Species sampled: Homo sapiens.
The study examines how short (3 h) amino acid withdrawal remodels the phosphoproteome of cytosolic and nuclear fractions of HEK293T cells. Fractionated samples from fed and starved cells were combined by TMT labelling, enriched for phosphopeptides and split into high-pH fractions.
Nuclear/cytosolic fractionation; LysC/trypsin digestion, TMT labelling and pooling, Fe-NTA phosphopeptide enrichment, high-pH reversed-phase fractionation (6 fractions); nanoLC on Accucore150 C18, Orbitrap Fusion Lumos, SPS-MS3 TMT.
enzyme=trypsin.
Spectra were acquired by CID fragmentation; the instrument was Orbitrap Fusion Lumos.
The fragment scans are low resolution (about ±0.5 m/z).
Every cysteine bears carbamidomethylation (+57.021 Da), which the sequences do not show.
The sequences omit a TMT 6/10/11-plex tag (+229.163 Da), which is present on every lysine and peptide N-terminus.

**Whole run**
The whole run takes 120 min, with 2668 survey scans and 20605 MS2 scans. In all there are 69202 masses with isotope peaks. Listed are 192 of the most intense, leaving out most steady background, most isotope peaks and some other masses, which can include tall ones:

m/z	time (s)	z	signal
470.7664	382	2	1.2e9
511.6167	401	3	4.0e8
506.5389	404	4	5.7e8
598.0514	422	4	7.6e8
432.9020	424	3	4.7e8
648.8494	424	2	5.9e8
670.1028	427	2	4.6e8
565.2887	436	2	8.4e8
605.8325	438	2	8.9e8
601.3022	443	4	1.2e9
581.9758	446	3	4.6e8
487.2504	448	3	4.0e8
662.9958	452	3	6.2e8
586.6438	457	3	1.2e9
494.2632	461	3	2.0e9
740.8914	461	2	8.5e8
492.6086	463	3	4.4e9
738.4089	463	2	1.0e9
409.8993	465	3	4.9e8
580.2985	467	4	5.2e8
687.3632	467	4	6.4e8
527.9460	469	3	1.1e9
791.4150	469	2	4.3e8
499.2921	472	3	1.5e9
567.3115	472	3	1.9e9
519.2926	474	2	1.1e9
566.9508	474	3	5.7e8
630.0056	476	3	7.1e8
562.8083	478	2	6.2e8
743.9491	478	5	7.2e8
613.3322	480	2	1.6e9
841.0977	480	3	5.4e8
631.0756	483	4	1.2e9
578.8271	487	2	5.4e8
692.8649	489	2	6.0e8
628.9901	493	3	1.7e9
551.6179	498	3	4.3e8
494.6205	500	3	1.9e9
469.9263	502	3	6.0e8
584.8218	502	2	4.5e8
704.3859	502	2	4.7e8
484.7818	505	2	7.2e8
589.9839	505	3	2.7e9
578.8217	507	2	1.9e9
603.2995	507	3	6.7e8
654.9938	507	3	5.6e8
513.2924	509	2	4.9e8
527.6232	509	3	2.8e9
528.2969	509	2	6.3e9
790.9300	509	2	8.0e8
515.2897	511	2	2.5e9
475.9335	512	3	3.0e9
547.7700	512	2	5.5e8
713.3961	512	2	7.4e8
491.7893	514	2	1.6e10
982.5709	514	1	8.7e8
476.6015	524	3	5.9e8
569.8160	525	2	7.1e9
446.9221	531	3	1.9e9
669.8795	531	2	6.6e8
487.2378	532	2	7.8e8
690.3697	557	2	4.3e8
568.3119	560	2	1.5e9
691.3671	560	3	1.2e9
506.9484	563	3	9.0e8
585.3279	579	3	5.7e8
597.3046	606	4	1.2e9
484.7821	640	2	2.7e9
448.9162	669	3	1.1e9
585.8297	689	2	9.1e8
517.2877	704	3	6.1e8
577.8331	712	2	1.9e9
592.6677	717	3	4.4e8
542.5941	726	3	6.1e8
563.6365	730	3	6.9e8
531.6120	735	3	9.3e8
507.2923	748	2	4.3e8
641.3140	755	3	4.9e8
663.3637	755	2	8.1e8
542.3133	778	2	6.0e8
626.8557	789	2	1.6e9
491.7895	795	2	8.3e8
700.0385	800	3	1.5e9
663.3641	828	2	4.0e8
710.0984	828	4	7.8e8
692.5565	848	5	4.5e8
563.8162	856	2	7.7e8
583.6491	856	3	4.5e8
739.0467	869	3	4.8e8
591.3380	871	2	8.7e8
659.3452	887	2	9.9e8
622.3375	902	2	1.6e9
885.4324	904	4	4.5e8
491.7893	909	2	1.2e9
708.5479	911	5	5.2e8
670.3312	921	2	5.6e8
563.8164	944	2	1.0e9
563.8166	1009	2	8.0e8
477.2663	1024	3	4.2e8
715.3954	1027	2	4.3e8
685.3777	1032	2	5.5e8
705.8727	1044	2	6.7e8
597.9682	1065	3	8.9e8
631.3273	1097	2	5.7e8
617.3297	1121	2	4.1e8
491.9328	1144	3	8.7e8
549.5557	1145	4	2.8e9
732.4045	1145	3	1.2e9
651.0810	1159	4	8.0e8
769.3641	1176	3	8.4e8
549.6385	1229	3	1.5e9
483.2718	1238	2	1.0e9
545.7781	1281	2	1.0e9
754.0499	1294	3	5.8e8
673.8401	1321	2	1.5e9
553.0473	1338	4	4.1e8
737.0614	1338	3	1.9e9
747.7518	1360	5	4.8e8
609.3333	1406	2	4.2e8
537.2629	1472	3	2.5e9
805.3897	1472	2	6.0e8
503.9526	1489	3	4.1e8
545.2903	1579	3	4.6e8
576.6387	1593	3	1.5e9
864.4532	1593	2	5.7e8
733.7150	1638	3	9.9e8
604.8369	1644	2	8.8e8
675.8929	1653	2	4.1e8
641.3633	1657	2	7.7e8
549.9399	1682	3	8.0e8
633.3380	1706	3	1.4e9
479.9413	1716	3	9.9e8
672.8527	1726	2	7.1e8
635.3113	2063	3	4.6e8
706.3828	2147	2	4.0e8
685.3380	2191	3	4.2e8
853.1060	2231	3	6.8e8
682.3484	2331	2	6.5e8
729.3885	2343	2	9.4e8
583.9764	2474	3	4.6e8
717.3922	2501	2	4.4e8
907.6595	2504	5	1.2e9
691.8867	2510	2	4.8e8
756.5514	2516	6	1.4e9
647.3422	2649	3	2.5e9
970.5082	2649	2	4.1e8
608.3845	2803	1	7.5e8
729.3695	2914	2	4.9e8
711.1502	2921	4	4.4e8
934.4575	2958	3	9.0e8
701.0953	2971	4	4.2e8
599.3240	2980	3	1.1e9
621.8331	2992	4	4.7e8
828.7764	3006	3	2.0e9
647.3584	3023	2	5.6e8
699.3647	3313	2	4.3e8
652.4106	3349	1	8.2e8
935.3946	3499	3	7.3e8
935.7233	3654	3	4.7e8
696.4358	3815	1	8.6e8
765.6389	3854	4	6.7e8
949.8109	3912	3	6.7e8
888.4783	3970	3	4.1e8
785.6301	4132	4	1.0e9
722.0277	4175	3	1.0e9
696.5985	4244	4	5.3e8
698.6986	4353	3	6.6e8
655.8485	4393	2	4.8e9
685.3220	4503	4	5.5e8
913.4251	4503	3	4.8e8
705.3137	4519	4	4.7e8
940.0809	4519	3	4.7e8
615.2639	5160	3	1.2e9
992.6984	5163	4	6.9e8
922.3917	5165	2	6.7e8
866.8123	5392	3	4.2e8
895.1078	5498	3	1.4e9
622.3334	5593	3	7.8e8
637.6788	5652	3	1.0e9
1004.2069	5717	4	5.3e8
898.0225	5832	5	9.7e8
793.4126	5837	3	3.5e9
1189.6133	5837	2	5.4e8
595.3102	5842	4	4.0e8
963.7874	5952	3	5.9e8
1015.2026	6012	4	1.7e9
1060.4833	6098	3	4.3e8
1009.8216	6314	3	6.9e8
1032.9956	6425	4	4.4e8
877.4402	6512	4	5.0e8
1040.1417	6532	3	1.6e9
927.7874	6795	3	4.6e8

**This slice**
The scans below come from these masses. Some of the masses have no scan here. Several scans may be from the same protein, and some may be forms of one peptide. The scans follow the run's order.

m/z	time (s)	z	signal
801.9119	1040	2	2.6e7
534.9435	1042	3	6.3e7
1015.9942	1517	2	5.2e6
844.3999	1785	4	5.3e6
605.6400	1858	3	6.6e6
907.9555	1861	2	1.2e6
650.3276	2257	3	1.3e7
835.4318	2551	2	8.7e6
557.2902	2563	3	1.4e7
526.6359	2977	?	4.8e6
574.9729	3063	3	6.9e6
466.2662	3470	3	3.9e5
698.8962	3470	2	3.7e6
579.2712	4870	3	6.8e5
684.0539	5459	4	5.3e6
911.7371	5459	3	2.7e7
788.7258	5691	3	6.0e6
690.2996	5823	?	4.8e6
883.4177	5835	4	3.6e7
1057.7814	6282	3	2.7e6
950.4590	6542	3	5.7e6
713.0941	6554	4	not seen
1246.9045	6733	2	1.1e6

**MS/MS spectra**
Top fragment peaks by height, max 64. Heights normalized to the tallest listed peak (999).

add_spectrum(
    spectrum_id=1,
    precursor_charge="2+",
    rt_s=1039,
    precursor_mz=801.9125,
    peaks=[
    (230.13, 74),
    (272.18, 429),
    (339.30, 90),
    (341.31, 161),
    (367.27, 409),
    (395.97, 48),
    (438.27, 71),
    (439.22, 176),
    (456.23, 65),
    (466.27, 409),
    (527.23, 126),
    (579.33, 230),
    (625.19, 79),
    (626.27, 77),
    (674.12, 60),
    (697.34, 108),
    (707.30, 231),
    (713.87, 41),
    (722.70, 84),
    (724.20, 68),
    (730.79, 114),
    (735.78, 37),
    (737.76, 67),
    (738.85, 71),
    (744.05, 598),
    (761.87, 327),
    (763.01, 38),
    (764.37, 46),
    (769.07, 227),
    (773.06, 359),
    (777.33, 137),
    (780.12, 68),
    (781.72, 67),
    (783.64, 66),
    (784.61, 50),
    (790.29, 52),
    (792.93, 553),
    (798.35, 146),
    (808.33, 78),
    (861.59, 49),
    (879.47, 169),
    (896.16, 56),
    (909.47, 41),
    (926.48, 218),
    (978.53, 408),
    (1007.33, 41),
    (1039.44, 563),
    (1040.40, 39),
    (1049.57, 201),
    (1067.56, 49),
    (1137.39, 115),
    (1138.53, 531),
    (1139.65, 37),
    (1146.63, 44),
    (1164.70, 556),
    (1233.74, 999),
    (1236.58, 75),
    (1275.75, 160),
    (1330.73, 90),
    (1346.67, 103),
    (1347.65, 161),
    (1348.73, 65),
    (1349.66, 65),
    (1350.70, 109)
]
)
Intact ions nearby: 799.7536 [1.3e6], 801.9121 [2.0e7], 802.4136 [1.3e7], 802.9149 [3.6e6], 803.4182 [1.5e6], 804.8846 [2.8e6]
Interpreted peaks:
y2	272.18
y3	439.22
y5	625.19
y6	724.20
y10	1137.39
y11	1236.58
b1	367.27
b2	466.27
b3	579.33
b5	808.33
b6	879.47
b7	978.53
b8	1049.57
b9	1164.70
y3-H3PO4	341.31
y4-H3PO4	456.23
y5-H3PO4	527.23
y7-H3PO4	697.34
y7-H2O	777.33
y8-H3PO4	798.35
y9-H3PO4	926.48
y9-NH3	1007.33
y10-H3PO4	1039.44
y11-H3PO4	1138.53
b6-H2O	861.59
b9-H2O	1146.63
b10-H3PO4	1233.74
b11-H3PO4	1330.73
a1	339.30
a2	438.27
b4 or y6-NH3	707.30
precursor-H2O 2+	792.93
y10-H3PO4 M+1	1040.40
y11-H3PO4 M+1	1139.65
Call: HVLQTAVADS(+79.97)PR (0.99)
Protein: Treslin (TICRR, Q7Z2Z1)

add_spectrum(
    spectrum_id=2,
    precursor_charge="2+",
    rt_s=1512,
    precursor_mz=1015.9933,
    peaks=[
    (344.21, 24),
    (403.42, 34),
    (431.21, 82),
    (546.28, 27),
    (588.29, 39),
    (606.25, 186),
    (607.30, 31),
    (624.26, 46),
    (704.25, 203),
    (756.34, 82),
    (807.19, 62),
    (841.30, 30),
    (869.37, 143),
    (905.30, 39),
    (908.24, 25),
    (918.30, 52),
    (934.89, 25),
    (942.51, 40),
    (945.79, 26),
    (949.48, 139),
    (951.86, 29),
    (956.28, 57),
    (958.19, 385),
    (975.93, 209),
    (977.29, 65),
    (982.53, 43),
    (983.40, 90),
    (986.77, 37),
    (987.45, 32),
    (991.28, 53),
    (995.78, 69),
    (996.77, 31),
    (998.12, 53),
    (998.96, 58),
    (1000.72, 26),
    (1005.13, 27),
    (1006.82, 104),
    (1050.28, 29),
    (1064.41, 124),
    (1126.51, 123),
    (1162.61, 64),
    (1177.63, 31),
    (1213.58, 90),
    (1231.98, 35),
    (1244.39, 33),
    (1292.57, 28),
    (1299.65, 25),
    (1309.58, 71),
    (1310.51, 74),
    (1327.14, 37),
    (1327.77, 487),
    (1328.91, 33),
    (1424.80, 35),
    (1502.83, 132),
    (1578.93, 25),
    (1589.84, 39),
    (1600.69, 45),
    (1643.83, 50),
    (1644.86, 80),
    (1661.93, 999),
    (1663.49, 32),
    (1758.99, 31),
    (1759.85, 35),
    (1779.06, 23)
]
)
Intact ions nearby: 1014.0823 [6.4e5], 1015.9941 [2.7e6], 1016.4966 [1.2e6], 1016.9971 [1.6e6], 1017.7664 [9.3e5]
Interpreted peaks:
y6	704.25
y8	905.30
y11	1162.61
y15	1600.69
b1	344.21
b2	431.21
b5	756.34
b6	869.37
b9	1126.51
b10	1213.58
b11	1327.77
b12	1424.80
y6-H3PO4	606.25
y11-H3PO4	1064.41
y12-H3PO4	1177.63
y15-H3PO4	1502.83
y16-H3PO4	1589.84
b4-H2O	624.26
b11-H2O	1309.58
b11-NH3	1310.51
b15-H3PO4	1661.93
b16-H3PO4	1758.99
a11	1299.65
precursor-H2O 2+	1006.82
b11 M+1	1328.91
Call: NSPNNISGISNPPGT(+79.97)PR (0.99)
Protein: Single-stranded DNA-binding protein 3 (SSBP3, Q9BWW4)

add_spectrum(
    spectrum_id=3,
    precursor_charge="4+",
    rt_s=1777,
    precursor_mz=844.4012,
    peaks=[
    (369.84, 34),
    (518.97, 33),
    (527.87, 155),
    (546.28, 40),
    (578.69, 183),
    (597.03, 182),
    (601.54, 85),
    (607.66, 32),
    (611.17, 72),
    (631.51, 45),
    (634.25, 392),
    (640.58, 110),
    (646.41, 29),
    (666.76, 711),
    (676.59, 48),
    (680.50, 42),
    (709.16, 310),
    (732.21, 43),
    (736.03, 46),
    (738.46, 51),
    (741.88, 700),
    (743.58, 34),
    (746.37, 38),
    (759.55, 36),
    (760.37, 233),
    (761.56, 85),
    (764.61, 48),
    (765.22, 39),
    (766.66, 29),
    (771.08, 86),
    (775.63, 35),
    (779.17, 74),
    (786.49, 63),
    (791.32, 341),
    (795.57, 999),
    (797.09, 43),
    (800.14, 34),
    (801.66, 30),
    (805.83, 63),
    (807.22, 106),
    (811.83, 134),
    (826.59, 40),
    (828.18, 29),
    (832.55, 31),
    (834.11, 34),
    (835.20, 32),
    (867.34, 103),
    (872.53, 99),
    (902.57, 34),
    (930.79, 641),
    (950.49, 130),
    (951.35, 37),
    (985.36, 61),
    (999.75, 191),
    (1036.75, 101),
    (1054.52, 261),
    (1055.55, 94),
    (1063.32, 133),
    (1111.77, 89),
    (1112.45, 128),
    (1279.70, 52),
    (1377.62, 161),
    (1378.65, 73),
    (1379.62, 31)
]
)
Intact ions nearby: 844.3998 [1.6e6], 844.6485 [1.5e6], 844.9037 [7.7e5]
Interpreted peaks:
y4	738.46
y4 2+	369.84
y6 2+	597.03
y12 3+	666.76
y14 2+	1112.45
y14 3+	741.88
y17 3+	872.53
b4	646.41
b5	760.37
b7	985.36
b10	1377.62
y7-H3PO4 2+	631.51
y12-H3PO4 2+	950.49
b8-H3PO4 2+	527.87
b10-H3PO4	1279.70
b10-H3PO4 2+	640.58
y12-H3PO4 3+ or y11 3+	634.25
y14-H3PO4 3+ or y13 3+	709.16
y12 2+ or b15-H2O 2+	999.75
b8-H3PO4 or y13-H2O 2+	1054.52
y14-H3PO4 2+ or y13 2+	1063.32
b5 M+1	761.56
b10 M+1	1378.65
Call: DTLSNPQS(+79.97)PQPS(+79.97)PYNS(+79.97)PKPQHK (0.95)
Protein: E3 ubiquitin-protein ligase NEDD4-like (NEDD4L, Q96PU5)

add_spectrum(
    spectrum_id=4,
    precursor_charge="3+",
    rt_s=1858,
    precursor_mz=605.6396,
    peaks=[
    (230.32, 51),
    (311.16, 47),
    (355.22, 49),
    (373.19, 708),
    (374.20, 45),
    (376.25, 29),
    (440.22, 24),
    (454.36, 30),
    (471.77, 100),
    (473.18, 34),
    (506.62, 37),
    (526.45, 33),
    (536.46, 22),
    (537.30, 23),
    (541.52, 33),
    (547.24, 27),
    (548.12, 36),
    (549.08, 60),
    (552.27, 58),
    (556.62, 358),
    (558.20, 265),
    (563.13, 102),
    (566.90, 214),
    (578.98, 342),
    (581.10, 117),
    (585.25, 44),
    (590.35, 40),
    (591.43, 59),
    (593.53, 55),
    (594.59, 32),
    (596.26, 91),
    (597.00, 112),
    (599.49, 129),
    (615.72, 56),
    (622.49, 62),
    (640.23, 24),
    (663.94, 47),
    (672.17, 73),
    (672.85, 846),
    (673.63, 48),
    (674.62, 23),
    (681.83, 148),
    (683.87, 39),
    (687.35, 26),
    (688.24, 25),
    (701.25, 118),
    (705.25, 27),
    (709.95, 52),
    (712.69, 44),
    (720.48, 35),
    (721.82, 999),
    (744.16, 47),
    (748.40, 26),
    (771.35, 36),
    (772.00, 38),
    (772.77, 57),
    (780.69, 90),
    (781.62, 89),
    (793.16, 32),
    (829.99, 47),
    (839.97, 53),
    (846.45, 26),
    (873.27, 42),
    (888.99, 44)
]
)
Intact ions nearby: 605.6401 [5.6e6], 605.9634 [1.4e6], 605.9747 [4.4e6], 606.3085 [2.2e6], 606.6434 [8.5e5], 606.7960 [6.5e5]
Interpreted peaks:
y3	373.19
y5	585.25
y6 2+	471.77
y10 2+	709.95
b3	597.00
b5	873.27
b8 2+	721.82
y3-H2O	355.22
b6-H3PO4 2+	566.90
b8-H3PO4 2+	672.85
b10-H3PO4 2+	772.00
a2	440.22
y10-H2O 2+ or y10-NH3 2+	701.25
y3 M+1	374.20
Call: S(+79.97)AEFEKPDPTR (0.99)
Protein: Zinc finger CCHC domain-containing protein 17 (ZCCHC17, Q9NP64)

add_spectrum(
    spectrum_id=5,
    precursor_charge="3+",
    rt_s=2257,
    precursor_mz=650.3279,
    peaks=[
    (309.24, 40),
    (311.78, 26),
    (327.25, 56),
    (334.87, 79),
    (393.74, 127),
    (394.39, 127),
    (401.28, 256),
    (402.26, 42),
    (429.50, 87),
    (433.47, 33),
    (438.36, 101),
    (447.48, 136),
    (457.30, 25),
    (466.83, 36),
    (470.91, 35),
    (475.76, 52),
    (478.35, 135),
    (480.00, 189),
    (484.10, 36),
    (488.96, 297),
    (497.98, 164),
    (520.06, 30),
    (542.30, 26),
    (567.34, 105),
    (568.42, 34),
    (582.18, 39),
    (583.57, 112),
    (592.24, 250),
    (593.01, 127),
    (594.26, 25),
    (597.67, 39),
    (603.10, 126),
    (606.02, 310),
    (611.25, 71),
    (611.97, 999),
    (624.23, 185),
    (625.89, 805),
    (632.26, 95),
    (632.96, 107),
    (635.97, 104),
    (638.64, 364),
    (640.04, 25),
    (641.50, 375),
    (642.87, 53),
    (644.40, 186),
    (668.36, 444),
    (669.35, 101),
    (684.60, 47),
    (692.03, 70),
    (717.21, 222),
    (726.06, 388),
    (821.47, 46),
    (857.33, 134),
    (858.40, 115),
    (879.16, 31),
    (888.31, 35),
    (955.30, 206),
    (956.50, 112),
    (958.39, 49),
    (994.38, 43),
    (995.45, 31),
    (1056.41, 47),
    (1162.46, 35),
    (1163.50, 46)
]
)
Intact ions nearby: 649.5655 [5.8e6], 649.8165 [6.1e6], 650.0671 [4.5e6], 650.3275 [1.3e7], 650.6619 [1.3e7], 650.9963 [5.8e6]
Interpreted peaks:
y3	401.28
y4	582.18
y7	955.30
y7 2+	478.35
y8	1056.41
y10 2+	641.50
y11 2+	692.03
b3	567.34
b4	668.36
b4 2+	334.87
b6 2+	447.48
b7	994.38
b7 2+	497.98
b9 2+	603.10
b10 2+	684.60
y8-H3PO4	958.39
y8-H3PO4 2+	480.00
y10-H2O 2+	632.26
y11-H3PO4 2+	642.87
b7-H2O 2+	488.96
b11-H3PO4 2+	726.06
y7-H3PO4 2+ or y6 2+	429.50
precursor-H2O 3+	644.40
b3 M+1	568.42
b4 M+1	669.35
b7 M+1	995.45
Call: ISHTPQTPLYT(+79.97)PER (0.99)
Protein: Treslin (TICRR, Q7Z2Z1)

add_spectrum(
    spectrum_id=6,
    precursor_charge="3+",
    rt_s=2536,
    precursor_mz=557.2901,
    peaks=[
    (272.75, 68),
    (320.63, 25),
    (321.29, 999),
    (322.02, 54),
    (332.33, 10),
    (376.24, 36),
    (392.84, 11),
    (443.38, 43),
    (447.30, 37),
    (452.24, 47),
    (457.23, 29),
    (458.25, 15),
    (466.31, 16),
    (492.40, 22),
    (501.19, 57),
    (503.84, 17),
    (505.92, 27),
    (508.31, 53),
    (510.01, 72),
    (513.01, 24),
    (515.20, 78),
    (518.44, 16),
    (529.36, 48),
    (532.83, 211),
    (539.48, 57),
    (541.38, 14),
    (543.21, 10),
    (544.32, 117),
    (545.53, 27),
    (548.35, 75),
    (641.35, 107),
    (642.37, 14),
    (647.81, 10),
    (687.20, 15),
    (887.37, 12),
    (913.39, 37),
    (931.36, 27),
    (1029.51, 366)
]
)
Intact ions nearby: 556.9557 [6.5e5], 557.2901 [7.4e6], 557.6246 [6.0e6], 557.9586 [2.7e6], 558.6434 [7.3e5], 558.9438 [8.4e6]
Interpreted peaks:
y1	376.24
y2	447.30
y3	544.32
y3 2+	272.75
y4	641.35
y4 2+	321.29
y6 2+	443.38
b7	1029.51
b7-H3PO4	931.36
y4 M+1	642.37
Call: ASETS(+79.97)PFPPAK (0.75); else ASET(+79.97)SPFPPAK (0.15); else AS(+79.97)ETSPFPPAK (0.10)
The fragments leave the site open.
Protein: Protein CUSTOS (CUSTOS, Q96C57)

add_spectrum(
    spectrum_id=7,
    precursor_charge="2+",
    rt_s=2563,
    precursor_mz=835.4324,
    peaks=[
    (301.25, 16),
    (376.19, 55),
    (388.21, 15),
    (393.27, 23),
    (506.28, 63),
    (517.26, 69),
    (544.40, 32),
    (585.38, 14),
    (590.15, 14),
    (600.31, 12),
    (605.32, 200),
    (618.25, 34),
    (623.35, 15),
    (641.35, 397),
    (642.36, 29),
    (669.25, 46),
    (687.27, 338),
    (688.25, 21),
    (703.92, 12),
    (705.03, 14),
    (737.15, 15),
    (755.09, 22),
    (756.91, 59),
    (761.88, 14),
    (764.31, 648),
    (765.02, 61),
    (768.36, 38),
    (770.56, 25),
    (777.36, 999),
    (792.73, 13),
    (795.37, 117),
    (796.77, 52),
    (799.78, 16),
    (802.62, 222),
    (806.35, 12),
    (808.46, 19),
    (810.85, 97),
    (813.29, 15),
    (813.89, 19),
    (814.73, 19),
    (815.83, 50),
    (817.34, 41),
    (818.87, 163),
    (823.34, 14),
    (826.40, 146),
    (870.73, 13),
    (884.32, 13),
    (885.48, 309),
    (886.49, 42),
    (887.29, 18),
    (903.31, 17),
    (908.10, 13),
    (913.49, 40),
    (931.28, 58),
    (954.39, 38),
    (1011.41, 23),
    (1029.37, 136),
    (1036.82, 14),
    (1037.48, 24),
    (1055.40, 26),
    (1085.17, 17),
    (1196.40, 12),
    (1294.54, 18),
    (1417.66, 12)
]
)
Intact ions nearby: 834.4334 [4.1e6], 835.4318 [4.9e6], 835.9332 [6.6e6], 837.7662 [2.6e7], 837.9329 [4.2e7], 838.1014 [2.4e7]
Interpreted peaks:
y1	376.19
y3	544.40
y4	641.35
y6	885.48
b3	517.26
b4	618.25
b7	1029.37
b10	1294.54
y7-H3PO4	954.39
y8-H3PO4	1055.40
b5-H3PO4	687.27
b7-H3PO4	931.28
b7-H2O	1011.41
precursor-H2O 2+	826.40
y4 M+1	642.36
b5-H3PO4 M+1	688.25
y6 M+1	886.49
Call: ASETS(+79.97)PFPPAK (0.98)
Protein: Protein CUSTOS (CUSTOS, Q96C57)

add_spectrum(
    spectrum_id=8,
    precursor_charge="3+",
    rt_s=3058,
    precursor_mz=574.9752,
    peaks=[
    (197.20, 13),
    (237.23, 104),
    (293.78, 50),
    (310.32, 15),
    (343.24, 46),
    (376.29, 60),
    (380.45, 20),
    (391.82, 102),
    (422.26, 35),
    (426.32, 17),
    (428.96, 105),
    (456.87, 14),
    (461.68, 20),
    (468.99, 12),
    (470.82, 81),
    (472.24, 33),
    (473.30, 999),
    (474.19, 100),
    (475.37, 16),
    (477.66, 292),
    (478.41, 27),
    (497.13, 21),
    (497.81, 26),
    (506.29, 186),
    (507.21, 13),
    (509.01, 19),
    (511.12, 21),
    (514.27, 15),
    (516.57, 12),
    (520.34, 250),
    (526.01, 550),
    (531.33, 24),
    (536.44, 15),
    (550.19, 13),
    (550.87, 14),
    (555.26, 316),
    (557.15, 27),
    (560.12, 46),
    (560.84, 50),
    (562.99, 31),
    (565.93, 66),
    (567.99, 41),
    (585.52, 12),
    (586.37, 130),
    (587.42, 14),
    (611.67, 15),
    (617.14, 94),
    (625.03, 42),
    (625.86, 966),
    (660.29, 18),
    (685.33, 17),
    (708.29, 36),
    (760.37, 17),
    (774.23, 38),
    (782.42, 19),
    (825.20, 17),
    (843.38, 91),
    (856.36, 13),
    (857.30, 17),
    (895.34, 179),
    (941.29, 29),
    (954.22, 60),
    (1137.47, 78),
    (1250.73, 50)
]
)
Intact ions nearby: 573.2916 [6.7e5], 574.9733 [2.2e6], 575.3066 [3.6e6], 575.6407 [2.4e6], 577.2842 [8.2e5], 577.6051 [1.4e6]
Interpreted peaks: none made
Call: none found

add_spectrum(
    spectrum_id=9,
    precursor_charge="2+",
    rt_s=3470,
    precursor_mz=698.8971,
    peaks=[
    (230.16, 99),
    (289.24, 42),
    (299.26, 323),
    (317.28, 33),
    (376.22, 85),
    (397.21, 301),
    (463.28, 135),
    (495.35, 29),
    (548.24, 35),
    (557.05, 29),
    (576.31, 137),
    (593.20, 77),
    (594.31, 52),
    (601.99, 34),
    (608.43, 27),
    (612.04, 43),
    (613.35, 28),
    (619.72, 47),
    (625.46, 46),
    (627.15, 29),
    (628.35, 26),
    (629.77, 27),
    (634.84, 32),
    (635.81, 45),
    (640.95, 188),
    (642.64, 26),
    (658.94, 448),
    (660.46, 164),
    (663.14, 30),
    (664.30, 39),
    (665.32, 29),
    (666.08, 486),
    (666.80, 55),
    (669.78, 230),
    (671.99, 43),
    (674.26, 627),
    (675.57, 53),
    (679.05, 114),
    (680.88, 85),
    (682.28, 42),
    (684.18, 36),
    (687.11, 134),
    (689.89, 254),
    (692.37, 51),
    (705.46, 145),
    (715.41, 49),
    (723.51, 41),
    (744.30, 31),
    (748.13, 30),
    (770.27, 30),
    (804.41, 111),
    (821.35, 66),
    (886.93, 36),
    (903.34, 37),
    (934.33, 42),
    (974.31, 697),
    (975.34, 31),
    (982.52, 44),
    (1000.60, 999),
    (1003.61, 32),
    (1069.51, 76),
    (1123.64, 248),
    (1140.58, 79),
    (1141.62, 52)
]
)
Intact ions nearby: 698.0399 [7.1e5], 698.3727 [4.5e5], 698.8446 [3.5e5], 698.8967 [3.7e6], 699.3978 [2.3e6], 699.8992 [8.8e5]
Interpreted peaks:
y1	376.22
y2	463.28
y3	576.31
y4	705.46
y5	804.41
y7	1000.60
b1	397.21
b3	593.20
b4	692.37
b5	821.35
b6	934.33
y7-H2O	982.52
b3-H3PO4	495.35
b4-H3PO4	594.31
b4-H2O	674.26
b5-H3PO4	723.51
a4	664.30
precursor-H2O 2+	689.89
Call: S(+79.97)PVVELSK (0.99)
Protein: Beta-adrenergic receptor kinase 1 (GRK2, P25098)

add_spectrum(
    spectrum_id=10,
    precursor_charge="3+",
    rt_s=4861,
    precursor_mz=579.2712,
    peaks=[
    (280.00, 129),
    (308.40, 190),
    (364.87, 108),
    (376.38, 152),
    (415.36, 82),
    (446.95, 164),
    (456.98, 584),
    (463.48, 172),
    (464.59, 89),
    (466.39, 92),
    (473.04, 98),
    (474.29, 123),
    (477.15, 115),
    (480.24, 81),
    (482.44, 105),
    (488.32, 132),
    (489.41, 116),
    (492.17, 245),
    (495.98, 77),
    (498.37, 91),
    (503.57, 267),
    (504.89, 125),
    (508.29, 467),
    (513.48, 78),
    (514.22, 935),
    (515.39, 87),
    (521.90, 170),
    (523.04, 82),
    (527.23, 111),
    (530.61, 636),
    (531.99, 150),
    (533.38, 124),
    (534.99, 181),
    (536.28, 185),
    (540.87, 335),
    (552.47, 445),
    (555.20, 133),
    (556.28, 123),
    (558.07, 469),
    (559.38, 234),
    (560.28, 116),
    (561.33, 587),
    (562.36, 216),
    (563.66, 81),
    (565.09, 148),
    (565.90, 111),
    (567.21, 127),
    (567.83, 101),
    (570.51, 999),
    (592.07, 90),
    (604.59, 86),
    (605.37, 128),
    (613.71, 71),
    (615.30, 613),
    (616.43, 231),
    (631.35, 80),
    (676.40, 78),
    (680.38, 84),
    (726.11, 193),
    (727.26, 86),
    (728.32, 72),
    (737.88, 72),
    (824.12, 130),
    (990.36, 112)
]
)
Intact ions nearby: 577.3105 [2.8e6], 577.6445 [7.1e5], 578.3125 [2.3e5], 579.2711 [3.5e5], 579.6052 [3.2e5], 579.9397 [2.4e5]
Interpreted peaks:
y5	558.07
y6	615.30
y6 2+	308.40
y7 2+	364.87
y9 2+	456.98
y12 2+	680.38
b6 2+	504.89
b7 2+	561.33
b11 2+	737.88
b3-H3PO4	559.38
b6-H2O 2+	495.98
b7-H2O 2+	552.47
b3-H3PO4 M+1	560.28
y6 M+1	616.43
Call: FS(+79.97)LS(+79.97)PSLGPQASR (0.90); else FSLS(+79.97)PS(+79.97)LGPQASR (0.05)
The fragments leave the site open.
Protein: Protein FAM53C (FAM53C, Q9NYF3)

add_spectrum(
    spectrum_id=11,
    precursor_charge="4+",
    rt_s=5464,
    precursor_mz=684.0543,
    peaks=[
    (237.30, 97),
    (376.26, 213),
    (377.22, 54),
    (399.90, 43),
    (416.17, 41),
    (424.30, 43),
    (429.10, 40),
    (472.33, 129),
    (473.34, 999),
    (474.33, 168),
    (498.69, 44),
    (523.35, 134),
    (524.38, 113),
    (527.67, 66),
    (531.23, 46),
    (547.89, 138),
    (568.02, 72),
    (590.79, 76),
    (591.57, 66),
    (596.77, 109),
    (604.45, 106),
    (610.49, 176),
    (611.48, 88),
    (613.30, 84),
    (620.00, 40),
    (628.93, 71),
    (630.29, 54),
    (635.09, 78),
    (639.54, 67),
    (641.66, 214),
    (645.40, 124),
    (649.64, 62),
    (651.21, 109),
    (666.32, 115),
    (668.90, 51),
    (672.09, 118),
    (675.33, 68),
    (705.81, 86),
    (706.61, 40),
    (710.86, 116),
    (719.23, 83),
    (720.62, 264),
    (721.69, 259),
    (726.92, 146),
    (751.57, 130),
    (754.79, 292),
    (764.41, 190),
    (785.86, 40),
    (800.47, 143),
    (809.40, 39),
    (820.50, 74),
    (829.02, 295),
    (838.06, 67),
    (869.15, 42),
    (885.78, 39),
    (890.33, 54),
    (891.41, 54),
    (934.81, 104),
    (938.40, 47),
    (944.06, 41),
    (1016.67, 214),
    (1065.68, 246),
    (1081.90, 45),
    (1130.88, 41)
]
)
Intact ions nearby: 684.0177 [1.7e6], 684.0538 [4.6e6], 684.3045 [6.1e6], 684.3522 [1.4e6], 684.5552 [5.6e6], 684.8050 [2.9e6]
Interpreted peaks:
y1	376.26
y2	473.34
y2 2+	237.30
y3	604.45
y4	719.23
y5 2+	424.30
y8 2+	568.02
y9 2+	641.66
y10 2+	705.81
b2	416.17
b10 2+	726.92
b11 2+	800.47
b14 2+	944.06
b16 2+	1065.68
b9-H3PO4 2+	613.30
b11-H3PO4 2+	751.57
b16-H3PO4 2+	1016.67
b17-H3PO4 2+	1081.90
b14-H2O 2+ or y14-H3PO4 2+	934.81
y1 M+1	377.22
y2 M+1	474.33
Call: SVAS(+79.97)NQS(+79.97)EMEFSSLQDMPK (0.85); else S(+79.97)VASNQS(+79.97)EMEFSSLQDMPK (0.10)
The fragments leave the site open.
Protein: Cell cycle and apoptosis regulator protein 2 (CCAR2, Q8N163)

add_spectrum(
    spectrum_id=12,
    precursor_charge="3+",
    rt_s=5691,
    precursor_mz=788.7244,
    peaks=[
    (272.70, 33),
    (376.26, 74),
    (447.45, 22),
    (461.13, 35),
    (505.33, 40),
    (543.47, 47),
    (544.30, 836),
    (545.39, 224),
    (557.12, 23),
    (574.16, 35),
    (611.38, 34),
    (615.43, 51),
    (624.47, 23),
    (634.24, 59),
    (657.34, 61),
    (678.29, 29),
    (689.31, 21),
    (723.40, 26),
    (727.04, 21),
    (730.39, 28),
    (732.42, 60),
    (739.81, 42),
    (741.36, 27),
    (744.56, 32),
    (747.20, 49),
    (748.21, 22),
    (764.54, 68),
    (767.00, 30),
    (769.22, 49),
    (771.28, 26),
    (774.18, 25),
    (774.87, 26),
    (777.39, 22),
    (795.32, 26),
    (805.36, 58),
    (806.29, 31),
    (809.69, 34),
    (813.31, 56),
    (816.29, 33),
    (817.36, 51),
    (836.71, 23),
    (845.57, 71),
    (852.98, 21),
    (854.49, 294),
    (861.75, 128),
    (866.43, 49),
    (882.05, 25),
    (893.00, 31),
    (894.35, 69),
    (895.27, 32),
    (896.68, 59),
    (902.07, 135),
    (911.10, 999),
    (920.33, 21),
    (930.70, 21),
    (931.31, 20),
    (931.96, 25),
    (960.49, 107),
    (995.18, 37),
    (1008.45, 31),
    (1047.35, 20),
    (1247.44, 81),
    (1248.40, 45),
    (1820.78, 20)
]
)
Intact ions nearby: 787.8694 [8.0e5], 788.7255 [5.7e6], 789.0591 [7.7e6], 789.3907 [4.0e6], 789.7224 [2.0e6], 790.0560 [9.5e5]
Interpreted peaks:
y1	376.26
y3	544.30
y3 2+	272.70
y4	657.34
b5	813.31
b6	960.49
b7	1047.35
b9	1247.44
b9 2+	624.47
b11 2+	732.42
b13 2+	854.49
b14	1820.78
b14 2+	911.10
b5-H2O	795.32
b9-H2O 2+	615.43
b11-H2O 2+	723.40
b13-H3PO4 2+	805.36
b14-H3PO4 2+	861.75
b14-H2O 2+	902.07
y3 M+1	545.39
b9 M+1	1248.40
Call: SDS(+79.97)TLFSTVDTDEIPAK (0.60); else S(+79.97)DSTLFSTVDTDEIPAK (0.20); else SDST(+79.97)LFSTVDTDEIPAK (0.15)
The fragments leave the site open.
Protein: Sentrin-specific protease 2 (SENP2, Q9HC62)

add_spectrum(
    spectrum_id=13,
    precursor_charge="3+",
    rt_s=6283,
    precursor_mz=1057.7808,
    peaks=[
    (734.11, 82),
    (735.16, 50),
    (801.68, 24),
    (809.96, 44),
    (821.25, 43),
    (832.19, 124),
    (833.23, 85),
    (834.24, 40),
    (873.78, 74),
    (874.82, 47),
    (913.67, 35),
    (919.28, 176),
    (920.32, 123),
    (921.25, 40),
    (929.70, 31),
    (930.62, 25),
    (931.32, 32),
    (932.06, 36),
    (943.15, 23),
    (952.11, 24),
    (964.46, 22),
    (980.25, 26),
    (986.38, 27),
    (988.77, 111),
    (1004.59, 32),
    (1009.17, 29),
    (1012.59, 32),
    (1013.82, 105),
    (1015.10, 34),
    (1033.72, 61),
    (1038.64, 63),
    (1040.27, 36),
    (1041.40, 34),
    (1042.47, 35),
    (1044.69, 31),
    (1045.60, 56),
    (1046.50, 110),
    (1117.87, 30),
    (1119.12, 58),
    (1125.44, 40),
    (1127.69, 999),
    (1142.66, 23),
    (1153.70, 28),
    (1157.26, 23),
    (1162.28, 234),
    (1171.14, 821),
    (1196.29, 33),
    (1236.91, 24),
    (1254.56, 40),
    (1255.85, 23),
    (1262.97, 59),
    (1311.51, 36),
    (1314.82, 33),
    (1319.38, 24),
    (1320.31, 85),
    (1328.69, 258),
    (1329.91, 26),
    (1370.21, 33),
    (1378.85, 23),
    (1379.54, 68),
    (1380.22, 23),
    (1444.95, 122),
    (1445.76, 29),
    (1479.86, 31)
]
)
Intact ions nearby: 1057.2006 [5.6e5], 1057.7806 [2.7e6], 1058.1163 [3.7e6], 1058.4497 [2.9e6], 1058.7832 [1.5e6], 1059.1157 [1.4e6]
Interpreted peaks:
y7	832.19
y8	919.28
y10	1196.29
y11	1311.51
b16 2+	988.77
y7-H3PO4	734.11
y8-H3PO4	821.25
b19-NH3 2+	1162.28
y7 M+1	833.23
y8 M+1	920.32
Call: DDGELGGNFLHSFQNDNYSPSMTMS(+79.97)V (0.50); else DDGELGGNFLHSFQNDNYSPSMT(+79.97)MSV (0.15); else DDGELGGNFLHSFQNDNYSPS(+79.97)MTMSV (0.15); else DDGELGGNFLHSFQNDNYS(+79.97)PSMTMSV (0.05)
The fragments leave the site open.
Protein: Single-stranded DNA-binding protein 3 (SSBP3, Q9BWW4)

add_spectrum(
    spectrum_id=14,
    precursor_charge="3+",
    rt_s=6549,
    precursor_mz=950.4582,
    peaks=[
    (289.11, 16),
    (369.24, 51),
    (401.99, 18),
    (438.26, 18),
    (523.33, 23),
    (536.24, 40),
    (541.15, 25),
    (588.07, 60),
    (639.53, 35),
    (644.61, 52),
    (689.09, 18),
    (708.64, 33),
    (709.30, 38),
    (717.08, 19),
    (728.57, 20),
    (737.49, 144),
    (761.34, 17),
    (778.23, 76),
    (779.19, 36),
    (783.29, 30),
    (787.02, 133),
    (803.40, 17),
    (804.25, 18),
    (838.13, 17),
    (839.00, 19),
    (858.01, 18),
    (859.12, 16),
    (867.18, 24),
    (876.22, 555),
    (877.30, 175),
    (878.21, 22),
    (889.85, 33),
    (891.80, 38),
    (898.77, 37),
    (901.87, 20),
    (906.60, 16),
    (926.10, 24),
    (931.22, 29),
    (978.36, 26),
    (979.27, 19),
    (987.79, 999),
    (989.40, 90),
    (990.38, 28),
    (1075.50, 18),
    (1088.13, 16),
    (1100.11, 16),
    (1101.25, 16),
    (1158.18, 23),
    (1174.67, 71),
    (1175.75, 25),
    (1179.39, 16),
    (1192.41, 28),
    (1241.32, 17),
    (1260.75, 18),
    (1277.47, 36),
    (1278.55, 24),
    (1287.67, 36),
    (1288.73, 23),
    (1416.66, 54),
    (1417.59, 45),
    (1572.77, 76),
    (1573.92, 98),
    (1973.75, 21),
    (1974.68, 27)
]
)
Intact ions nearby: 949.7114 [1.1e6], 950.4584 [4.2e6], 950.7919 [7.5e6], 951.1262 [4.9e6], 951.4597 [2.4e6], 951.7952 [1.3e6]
Interpreted peaks:
y3	369.24
y4	536.24
y7	876.22
y8	989.40
y10	1277.47
b3	541.15
b5	783.29
b8	1174.67
b9	1287.67
b10	1416.66
b11 2+	737.49
b12	1572.77
b12 2+	787.02
b13 2+	867.18
b14 2+	931.22
b15 2+	987.79
y4-H3PO4	438.26
b11-H2O 2+	728.57
b19-H3PO4 2+	1192.41
y7 M+1	877.30
y8 M+1	990.38
b8 M+1	1175.75
b9 M+1	1288.73
b10 M+1	1417.59
Call: TPILEDFELEGVCQLPDQS(+79.97)PPR (0.99)
Protein: Treslin (TICRR, Q7Z2Z1)

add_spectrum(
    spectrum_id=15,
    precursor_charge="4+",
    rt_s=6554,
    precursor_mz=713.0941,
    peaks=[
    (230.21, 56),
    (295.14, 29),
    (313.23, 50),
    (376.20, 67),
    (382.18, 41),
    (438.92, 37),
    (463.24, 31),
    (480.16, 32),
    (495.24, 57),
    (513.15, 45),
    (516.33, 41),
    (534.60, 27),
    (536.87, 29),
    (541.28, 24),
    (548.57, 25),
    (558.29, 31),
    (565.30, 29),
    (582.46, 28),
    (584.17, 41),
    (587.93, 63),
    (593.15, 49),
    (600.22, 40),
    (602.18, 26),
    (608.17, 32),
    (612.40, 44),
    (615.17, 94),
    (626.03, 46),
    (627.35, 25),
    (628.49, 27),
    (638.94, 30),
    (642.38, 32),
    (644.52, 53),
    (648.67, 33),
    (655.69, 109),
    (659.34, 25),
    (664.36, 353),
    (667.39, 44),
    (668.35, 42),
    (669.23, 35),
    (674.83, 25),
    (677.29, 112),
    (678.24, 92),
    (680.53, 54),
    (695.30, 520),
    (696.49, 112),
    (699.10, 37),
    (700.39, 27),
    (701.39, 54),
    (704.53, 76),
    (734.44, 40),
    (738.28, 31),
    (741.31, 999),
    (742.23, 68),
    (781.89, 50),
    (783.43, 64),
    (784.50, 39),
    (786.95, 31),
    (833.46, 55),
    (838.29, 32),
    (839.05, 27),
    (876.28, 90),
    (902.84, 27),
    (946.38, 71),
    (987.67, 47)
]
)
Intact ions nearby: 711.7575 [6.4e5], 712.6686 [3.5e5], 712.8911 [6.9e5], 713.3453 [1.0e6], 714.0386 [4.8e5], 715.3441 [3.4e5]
The same neutral mass as scan 14, in a different charge state and at about the same time. The peaks in common include that scan's b3, b5 and y7.
Interpreted peaks:
y5	664.36
y7	876.28
b3	541.28
b5	783.43
b5 M+1	784.50
Call: TPILEDFELEGVCQLPDQS(+79.97)PPR (0.90)
Protein: Treslin (TICRR, Q7Z2Z1)

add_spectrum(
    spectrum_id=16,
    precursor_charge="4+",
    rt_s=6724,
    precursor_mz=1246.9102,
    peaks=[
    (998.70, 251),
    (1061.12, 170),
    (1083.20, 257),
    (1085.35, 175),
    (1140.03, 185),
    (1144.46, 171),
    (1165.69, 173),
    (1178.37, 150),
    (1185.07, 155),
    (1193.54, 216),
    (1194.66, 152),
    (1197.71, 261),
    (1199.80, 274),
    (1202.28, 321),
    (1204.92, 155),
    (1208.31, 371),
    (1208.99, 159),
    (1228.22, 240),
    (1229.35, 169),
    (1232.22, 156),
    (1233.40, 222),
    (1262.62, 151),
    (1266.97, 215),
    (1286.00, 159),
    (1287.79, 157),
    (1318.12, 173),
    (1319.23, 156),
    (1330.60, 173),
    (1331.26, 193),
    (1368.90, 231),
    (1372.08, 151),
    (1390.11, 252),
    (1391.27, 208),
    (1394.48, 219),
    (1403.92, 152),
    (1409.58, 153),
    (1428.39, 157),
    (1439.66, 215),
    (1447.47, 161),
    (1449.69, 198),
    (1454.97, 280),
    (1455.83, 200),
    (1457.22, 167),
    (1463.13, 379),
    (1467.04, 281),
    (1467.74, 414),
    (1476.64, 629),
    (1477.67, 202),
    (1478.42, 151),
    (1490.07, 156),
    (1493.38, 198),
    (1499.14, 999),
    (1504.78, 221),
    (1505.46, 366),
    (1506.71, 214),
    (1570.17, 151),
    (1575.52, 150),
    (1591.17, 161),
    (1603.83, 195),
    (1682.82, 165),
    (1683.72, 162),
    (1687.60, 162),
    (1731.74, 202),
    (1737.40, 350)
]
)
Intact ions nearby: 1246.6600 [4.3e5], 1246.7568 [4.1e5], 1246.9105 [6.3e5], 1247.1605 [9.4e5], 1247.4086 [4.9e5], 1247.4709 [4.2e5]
Interpreted peaks: none made
Call: unknown

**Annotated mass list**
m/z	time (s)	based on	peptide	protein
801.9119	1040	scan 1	HVLQTAVADS(+79.97)PR	TICRR
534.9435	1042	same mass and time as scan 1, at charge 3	HVLQTAVADS(+79.97)PR	TICRR
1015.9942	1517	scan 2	NSPNNISGISNPPGT(+79.97)PR	SSBP3
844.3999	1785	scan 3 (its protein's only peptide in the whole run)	DTLSNPQS(+79.97)PQPS(+79.97)PYNS(+79.97)PKPQHK	NEDD4L (rests on one peptide)
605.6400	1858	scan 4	S(+79.97)AEFEKPDPTR	ZCCHC17
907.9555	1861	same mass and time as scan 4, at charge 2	S(+79.97)AEFEKPDPTR	ZCCHC17
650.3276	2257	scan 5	ISHTPQTPLYT(+79.97)PER	TICRR
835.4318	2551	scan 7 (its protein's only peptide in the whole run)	ASETS(+79.97)PFPPAK	CUSTOS (rests on one peptide)
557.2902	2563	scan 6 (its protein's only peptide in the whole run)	ASETS(+79.97)PFPPAK (site uncertain)	CUSTOS (rests on one peptide)
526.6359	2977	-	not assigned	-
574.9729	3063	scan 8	not assigned	-
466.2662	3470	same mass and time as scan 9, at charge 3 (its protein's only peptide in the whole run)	S(+79.97)PVVELSK	GRK2 (rests on one peptide)
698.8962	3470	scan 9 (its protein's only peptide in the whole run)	S(+79.97)PVVELSK	GRK2 (rests on one peptide)
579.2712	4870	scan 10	FS(+79.97)LS(+79.97)PSLGPQASR (site uncertain)	FAM53C
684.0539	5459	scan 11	SVAS(+79.97)NQS(+79.97)EMEFSSLQDMPK (site uncertain)	CCAR2
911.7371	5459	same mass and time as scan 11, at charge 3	SVAS(+79.97)NQS(+79.97)EMEFSSLQDMPK (site uncertain)	CCAR2
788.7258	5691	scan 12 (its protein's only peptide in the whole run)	SDS(+79.97)TLFSTVDTDEIPAK (site uncertain)	SENP2 (rests on one peptide)
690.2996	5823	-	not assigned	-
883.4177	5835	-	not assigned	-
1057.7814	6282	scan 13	DDGELGGNFLHSFQNDNYSPSMTMS(+79.97)V (site uncertain)	SSBP3
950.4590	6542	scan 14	TPILEDFELEGVCQLPDQS(+79.97)PPR	TICRR
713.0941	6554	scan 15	TPILEDFELEGVCQLPDQS(+79.97)PPR	TICRR
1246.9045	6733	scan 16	not assigned	-

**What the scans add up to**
- Scans 1, 5, 14 and 15: 3 peptides of Treslin (TICRR, Q7Z2Z1). These scans cover residues 432-443, 1124-1137 and 1732-1753 of its 1910 residues.
- Scans 2 and 13: 2 peptides of Single-stranded DNA-binding protein 3 (SSBP3, Q9BWW4). These scans cover residues 346-388 of its 388 residues.